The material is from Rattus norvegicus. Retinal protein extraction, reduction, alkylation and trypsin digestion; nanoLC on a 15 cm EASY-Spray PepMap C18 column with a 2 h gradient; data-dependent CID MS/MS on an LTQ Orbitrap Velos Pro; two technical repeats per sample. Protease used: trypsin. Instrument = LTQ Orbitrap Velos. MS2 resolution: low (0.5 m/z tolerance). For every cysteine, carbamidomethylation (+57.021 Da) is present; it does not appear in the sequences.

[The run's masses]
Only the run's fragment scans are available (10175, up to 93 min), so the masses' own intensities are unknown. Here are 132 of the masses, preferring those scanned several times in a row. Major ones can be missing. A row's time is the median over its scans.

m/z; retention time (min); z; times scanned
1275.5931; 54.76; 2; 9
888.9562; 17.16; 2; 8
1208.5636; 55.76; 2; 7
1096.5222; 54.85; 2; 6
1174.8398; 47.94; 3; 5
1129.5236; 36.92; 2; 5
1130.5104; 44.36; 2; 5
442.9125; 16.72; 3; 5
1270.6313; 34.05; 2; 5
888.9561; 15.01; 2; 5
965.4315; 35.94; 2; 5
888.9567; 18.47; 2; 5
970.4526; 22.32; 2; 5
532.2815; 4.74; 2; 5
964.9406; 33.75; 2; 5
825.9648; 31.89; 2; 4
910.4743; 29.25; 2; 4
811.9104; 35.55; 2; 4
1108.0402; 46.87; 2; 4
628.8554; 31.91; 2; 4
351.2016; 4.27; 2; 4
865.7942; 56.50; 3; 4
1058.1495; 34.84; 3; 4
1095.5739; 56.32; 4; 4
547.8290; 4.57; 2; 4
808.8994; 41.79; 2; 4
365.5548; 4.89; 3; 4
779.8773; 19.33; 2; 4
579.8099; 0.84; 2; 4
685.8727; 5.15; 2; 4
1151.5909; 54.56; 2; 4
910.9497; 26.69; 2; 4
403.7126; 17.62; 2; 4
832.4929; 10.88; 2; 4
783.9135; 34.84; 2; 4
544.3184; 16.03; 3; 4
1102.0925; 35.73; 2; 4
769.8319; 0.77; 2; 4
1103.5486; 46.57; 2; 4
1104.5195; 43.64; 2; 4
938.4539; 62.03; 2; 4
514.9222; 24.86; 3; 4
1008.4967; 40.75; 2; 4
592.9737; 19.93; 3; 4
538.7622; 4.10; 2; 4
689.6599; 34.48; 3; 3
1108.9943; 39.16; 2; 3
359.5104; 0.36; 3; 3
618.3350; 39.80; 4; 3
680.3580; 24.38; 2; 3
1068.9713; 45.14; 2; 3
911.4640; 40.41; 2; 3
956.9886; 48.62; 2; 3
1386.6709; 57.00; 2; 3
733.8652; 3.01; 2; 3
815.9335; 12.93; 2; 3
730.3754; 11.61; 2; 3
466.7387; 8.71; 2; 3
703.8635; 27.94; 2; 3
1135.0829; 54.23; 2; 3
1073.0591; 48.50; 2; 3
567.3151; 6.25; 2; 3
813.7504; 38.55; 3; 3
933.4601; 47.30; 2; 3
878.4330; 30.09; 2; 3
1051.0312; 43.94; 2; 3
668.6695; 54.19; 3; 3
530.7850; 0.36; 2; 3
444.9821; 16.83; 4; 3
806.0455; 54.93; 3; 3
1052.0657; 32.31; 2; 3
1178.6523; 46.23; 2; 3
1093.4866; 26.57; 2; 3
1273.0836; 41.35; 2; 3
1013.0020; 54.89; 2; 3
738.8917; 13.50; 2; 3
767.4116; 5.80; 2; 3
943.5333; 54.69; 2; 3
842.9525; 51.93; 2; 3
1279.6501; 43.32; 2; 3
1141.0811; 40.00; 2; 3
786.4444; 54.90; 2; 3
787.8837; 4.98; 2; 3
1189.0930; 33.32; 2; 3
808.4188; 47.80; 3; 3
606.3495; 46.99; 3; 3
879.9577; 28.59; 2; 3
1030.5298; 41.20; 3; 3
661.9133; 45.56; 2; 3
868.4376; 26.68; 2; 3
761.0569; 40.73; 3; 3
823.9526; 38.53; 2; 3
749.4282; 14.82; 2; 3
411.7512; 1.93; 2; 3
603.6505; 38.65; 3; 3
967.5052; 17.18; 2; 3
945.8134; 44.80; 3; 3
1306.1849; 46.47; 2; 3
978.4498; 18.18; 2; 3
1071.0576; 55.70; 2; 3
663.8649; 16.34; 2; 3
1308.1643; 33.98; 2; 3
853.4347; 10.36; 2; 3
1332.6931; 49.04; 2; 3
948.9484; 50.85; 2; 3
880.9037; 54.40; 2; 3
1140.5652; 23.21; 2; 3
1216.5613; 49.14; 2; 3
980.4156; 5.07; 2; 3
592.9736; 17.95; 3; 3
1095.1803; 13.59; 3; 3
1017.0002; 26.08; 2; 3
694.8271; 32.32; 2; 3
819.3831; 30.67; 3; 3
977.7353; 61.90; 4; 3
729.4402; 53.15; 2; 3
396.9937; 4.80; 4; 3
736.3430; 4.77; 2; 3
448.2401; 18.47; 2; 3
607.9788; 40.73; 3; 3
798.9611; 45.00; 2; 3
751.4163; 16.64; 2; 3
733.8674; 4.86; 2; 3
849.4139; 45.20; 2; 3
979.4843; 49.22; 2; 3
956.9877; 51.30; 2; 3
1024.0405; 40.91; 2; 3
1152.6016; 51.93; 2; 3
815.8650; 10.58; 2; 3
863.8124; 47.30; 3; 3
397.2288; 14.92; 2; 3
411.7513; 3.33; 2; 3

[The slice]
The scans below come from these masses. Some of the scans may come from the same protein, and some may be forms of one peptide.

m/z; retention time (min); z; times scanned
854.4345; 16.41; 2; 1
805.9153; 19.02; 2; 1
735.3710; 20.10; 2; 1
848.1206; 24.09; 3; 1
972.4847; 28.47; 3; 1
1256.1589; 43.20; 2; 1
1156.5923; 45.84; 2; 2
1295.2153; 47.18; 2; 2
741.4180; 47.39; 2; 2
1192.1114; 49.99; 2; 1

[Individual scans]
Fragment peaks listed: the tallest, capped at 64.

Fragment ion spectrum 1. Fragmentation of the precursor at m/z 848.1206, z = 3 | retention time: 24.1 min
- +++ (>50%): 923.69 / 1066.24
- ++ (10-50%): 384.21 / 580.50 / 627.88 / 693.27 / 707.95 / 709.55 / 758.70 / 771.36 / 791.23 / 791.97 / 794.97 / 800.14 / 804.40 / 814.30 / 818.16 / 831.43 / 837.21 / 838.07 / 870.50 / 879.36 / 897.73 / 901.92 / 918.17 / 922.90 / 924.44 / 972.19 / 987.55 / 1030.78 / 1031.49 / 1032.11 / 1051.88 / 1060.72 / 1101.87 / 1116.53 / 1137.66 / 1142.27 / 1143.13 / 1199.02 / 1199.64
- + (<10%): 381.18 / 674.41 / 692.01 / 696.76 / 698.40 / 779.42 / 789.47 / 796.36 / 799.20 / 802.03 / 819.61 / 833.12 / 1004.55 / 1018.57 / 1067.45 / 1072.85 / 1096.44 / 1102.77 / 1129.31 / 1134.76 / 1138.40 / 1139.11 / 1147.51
Top candidate: VAVAAASKPHVEIRQDGDQFYIK [secure]
Protein: Cellular retinoic acid-binding protein 1 (Crabp1, P62966)
Assigned peaks:
692.01	y11++
698.40	y5 or b8
758.70	y20+++
779.42	b15++
796.36	y6-NH3
837.21	b16++
870.50	y7
922.90	y15++ or b18++
1030.78	y17++
1031.49	b11
1060.72	b20++
1066.24	y18++
1096.44	y9-NH3
1101.87	y19++
1142.27	b21++
1199.02	b22++

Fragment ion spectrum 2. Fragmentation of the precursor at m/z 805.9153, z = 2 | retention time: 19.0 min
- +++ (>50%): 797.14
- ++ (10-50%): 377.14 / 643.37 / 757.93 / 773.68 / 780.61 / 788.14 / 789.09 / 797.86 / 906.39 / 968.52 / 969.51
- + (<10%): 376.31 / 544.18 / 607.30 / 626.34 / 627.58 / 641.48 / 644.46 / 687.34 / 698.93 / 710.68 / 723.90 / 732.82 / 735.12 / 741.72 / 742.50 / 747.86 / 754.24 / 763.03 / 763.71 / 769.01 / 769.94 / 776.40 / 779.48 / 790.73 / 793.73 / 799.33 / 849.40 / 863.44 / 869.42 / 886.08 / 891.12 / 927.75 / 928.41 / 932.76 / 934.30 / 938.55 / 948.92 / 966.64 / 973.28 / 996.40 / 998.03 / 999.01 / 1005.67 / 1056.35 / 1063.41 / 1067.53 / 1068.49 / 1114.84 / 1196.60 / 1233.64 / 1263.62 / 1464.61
Top candidate: QSLSKVENACYALK [probable]
Protein: Translin-associated protein X (Tsnax, Q9JHB5)
Assigned peaks:
544.18	b5
626.34	b6-NH3
643.37	b6
644.46	b6 isotope
741.72	y13++
754.24	b7-H2O
797.14	p-H2O++
797.86	p-NH3++
869.42	b8-NH3
968.52	y8
1067.53	y9
1068.49	y9 isotope
1263.62	b11-NH3

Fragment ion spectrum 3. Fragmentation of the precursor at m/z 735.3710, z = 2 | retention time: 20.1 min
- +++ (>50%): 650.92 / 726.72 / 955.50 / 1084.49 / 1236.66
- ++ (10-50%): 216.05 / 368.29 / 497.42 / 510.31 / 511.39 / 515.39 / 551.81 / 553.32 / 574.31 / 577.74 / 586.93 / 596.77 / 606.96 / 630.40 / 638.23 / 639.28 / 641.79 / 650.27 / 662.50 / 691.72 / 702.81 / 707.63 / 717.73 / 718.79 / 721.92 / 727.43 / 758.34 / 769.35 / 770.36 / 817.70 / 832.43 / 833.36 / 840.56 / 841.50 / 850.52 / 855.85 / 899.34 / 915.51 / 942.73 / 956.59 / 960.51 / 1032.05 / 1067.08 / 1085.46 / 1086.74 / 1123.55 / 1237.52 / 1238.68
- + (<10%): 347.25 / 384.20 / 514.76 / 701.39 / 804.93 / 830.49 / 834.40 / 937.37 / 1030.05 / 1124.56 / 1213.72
Top candidate: GLSKEDAMGAYISK [secure]
Protein: Acyl-CoA binding domain containing 7 (Acbd7, A0ABK0LD72)
Assigned peaks:
347.25	y3
368.29	b4-H2O
510.31	y4
515.39	b5
606.96	y11++
630.40	b6
638.23	y6
639.28	y6 isotope
650.27	y12++
662.50	b13++
701.39	b7
726.72	p-H2O++
769.35	y7
832.43	b8
840.56	y8
955.50	y9
956.59	y9 isotope
960.51	b10
1084.49	y10
1085.46	y10 isotope
1123.55	b11
1124.56	b11 isotope
1236.66	b12
1237.52	b12 isotope

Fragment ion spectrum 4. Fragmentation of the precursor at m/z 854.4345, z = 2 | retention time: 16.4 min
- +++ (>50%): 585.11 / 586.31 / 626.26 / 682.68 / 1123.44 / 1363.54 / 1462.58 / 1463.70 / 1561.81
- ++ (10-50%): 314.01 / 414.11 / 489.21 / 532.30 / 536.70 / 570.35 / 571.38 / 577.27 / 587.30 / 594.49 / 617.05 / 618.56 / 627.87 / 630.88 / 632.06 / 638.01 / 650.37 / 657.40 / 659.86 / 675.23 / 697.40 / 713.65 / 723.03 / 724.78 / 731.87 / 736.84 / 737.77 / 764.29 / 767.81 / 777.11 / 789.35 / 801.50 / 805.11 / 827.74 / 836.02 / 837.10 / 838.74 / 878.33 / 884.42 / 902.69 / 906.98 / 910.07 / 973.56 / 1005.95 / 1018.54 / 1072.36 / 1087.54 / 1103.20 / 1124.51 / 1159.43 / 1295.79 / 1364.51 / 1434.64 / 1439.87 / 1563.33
Top candidate: IRAEDSETSTCIVVK [secure]
Protein: Prolyl endopeptidase-like (Prepl, Q5HZA6)
Assigned peaks:
585.11	b5
618.56	y5
731.87	b13++
801.50	b7
884.42	b8-H2O
1018.54	y9-H2O
1072.36	b10-H2O
1123.44	y10
1124.51	y10 isotope
1363.54	b12
1364.51	b12 isotope
1434.64	a13
1462.58	b13
1561.81	b14

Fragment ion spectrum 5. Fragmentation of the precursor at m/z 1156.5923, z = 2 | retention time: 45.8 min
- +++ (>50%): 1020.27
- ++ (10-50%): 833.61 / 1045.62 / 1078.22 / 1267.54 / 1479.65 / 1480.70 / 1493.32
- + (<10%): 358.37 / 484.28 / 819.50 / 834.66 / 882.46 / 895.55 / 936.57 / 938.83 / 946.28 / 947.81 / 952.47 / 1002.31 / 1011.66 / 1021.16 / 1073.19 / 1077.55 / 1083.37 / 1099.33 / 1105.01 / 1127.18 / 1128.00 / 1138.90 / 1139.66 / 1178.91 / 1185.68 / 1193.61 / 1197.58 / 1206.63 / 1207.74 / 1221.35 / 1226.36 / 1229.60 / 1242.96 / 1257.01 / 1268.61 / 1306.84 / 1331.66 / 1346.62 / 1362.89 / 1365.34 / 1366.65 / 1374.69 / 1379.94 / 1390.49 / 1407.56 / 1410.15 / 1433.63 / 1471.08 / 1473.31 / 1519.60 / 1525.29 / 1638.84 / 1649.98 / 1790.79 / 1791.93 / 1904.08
Top candidate: ASN[Deamidated]TGAGDRFSSDVLPTLLVYK [probable]
Protein: Phosducin (Pdc, P20942)
Assigned peaks:
819.50	y14++
833.61	y7
834.66	y7 isotope
1020.27	y19++
1045.62	y9
1077.55	y20++
1229.60	y11-H2O
1267.54	b13
1268.61	b13 isotope
1366.65	b14
1479.65	b15
1480.70	b15 isotope
1790.79	b18
1904.08	b19

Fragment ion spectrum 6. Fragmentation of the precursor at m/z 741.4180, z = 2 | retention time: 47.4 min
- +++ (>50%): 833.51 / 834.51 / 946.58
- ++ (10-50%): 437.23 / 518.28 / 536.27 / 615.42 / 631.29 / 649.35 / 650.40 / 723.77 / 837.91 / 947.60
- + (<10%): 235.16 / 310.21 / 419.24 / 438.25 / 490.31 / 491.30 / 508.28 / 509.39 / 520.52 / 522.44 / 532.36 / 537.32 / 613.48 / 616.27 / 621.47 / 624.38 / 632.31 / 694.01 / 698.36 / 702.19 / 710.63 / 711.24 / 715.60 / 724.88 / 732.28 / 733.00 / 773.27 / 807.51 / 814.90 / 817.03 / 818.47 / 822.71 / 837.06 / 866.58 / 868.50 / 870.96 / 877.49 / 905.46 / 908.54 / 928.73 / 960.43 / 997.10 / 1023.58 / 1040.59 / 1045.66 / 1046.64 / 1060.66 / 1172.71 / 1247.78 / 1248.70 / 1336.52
Compared with scan 5, this peptide measures about 830.35 Da lighter. The peaks in common include scan 5's y7. Moved by the same mass: scan 5's b13 to 437.23 (b4 here), b14 to 536.27 (b5 here), b15 to 649.35 (b6 here), b18 to 960.43 (b9 here).
Top candidate: FSSDVLPTLLVYK [secure]
Protein: Phosducin (Pdc, P20942)
Assigned peaks:
235.16	b2
310.21	y2
419.24	b4-H2O
437.23	b4
438.25	b4 isotope
508.28	a5
518.28	b5-H2O
522.44	y4
536.27	b5
537.32	b5 isotope
615.42	y11-H2O++
624.38	y11++
631.29	b6-H2O
632.31	b6-H2O isotope
649.35	b6
650.40	b6 isotope
732.28	p-H2O++
833.51	y7
834.51	y7 isotope
946.58	y8
947.60	y8 isotope
960.43	b9
1172.71	b11
1247.78	y11
1248.70	y11 isotope

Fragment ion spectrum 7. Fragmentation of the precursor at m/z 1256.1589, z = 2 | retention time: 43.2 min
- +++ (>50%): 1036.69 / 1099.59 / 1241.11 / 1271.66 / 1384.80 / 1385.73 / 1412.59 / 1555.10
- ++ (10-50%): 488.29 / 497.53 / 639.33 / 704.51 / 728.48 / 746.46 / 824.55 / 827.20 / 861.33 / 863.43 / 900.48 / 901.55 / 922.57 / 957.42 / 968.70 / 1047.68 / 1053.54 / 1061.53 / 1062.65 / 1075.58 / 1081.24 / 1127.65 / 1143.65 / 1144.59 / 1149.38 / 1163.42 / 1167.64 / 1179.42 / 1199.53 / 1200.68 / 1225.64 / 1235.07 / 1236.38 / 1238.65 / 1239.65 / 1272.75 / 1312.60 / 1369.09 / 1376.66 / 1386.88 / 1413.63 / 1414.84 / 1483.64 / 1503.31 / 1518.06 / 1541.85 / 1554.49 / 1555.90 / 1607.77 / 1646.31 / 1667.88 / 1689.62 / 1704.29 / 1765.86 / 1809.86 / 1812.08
Top candidate: NSGMPSGAAAIAVLPVTLDTPMNRK [probable]
Protein: Dihydropteridine reductase (Qdpr, P11348)
Assigned peaks:
728.48	y6-H2O
746.46	y6
861.33	y7
957.42	b11
1061.53	y21++
1075.58	y9
1127.65	b13
1199.53	y24++
1271.66	y11
1272.75	y11 isotope
1384.80	y12
1385.73	y12 isotope
1483.64	y13
1555.10	y14
1555.90	y14 isotope
1667.88	y15
1765.86	b19
1809.86	y17

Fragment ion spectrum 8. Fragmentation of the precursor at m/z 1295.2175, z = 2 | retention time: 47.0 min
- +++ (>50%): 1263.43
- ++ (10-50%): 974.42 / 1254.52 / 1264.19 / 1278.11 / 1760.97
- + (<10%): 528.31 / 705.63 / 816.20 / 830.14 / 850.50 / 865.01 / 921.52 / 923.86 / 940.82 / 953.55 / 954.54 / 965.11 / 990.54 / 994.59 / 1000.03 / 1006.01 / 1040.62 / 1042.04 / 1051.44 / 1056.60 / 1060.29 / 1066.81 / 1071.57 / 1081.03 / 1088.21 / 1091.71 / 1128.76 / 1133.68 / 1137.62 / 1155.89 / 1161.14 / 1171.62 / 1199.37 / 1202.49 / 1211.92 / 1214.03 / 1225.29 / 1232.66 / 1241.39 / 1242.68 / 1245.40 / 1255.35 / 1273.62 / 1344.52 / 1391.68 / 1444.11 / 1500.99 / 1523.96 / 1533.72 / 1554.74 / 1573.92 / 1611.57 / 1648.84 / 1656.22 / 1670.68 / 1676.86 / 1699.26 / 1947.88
Top candidate: TLTIVDTGIGM[Oxidation]TKADLINNLGTIAK [uncertain]; else TLTLVDTGIGM[Oxidation]TKADLINNLGTIAK [uncertain]
Protein: Heat shock protein HSP 90-alpha (Hsp90aa1, P82995) (or a close relative)
Assigned peaks under the best match:
528.31	b5
830.14	y8 or y16-NH3++
953.55	b10-H2O
974.42	y19++
1051.44	b20++
1056.60	y10
1081.03	y21++
1137.62	y22++
1171.62	y11
1242.68	y12
1533.72	b15

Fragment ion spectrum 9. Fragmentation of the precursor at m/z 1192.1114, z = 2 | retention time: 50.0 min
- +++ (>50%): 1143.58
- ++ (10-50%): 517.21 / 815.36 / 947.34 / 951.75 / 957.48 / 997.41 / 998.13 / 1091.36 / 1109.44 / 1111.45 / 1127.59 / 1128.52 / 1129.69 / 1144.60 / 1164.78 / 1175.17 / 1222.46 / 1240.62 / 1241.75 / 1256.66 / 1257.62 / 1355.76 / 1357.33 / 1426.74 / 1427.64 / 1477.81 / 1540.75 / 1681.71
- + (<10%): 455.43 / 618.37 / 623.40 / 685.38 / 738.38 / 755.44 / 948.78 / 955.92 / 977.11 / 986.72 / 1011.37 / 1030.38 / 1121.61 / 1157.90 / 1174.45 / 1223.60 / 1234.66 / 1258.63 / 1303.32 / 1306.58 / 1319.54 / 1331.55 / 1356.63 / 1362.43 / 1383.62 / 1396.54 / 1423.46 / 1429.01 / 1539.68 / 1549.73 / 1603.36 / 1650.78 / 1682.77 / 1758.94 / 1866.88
Relative to scan 7, the neutral mass is about 128.09 Da lighter. Shared peaks include that scan's b11 and b13. Shifted by that mass: that scan's y6 to 618.37 (y5 here), y9 to 947.34 (y8 here), y11 to 1143.58 (y10 here), y12 to 1256.66 (y11 here), y13 to 1355.76 (y12 here).
Top candidate: NSGMPSGAAAIAVLPVTLDTPMNR [secure]
Protein: Dihydropteridine reductase (Qdpr, P11348)
Assigned peaks:
517.21	y4
618.37	y5
685.38	b8-NH3
755.44	b9-H2O
947.34	y8
957.48	b11
997.41	y20++
1011.37	b12-NH3
1109.44	b13-H2O
1127.59	b13
1128.52	b13 isotope
1143.58	y10
1144.60	y10 isotope
1240.62	b14
1241.75	b14 isotope
1256.66	y11
1257.62	y11 isotope
1319.54	b15-H2O
1355.76	y12
1356.63	y12 isotope
1426.74	y13
1427.64	y13 isotope
1650.78	b18
1866.88	b20

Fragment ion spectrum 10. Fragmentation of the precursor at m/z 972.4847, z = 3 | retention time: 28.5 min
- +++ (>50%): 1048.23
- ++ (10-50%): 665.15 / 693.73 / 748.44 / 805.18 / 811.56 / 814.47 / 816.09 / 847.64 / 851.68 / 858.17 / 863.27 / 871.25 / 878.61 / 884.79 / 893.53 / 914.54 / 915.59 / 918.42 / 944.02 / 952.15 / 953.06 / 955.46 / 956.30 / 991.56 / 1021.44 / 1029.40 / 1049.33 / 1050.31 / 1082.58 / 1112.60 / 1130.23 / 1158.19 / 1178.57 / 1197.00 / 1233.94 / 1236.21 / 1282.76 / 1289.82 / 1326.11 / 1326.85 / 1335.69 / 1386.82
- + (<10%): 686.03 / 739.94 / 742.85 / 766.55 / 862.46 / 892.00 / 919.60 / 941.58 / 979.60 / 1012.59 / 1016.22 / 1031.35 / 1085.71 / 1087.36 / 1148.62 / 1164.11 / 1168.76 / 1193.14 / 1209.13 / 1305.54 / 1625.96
Top candidate: TYEEGLKHEANNLQLKEGLQNMEAR [secure]
Protein: Stress-induced-phosphoprotein 1 (Stip1, O35814)
Assigned peaks:
748.44	y6
814.47	b14++
918.42	y8
941.58	b8-NH3
979.60	y17++
1048.23	y18++
1148.62	b20++
1168.76	y20++
1326.11	y23++
1335.69	b23++
1386.82	b12

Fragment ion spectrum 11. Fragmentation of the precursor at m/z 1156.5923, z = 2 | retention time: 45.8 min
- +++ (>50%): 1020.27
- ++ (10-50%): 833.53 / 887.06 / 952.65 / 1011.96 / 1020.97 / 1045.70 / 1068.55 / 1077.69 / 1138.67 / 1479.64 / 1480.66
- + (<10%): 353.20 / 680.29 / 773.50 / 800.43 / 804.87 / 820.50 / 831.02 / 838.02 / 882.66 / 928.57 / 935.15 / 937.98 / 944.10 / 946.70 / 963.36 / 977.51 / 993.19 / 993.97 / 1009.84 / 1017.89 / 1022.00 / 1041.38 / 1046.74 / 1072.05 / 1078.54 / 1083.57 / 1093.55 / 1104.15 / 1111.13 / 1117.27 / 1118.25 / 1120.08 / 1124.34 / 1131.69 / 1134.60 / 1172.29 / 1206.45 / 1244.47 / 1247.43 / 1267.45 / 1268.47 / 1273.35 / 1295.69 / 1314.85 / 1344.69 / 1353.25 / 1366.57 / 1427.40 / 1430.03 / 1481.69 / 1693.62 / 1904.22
Top candidate: ASN[Deamidated]TGAGDRFSSDVLPTLLVYK [uncertain]
Protein: Phosducin (Pdc, P20942), if the peptide is right
Assigned peaks:
833.53	y7
887.06	b18-H2O++
928.57	y8-H2O
946.70	y8
952.65	b19++
1020.27	y19++
1045.70	y9
1046.74	y9 isotope
1068.55	y20-H2O++
1077.69	y20++
1134.60	b12-H2O
1267.45	b13
1268.47	b13 isotope
1366.57	b14
1479.64	b15
1480.66	b15 isotope

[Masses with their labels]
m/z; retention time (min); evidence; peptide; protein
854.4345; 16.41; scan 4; IRAEDSETSTCIVVK; Prepl
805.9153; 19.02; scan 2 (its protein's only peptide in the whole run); QSLSKVENACYALK; Tsnax (rests on one peptide)
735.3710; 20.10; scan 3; GLSKEDAMGAYISK; Acbd7
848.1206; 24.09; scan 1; VAVAAASKPHVEIRQDGDQFYIK; Crabp1
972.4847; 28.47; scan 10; TYEEGLKHEANNLQLKEGLQNMEAR; Stip1
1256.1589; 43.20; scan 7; NSGMPSGAAAIAVLPVTLDTPMNRK; Qdpr
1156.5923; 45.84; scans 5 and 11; ASN[Deamidated]TGAGDRFSSDVLPTLLVYK; Pdc
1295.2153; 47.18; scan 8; TLTIVDTGIGM[Oxidation]TKADLINNLGTIAK (I or L uncertain); Hsp90aa1 (or a close relative)
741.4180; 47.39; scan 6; FSSDVLPTLLVYK; Pdc
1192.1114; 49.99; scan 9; NSGMPSGAAAIAVLPVTLDTPMNR; Qdpr

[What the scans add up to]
- Scans 5 and 6: 2 peptides of Phosducin (Pdc, P20942). These scans cover residues 172-193 of its 246 residues. Scan 11 may belong here too.
- Scans 7 and 9: 2 peptides of Dihydropteridine reductase (Qdpr, P11348). These scans cover residues 165-189 of its 241 residues.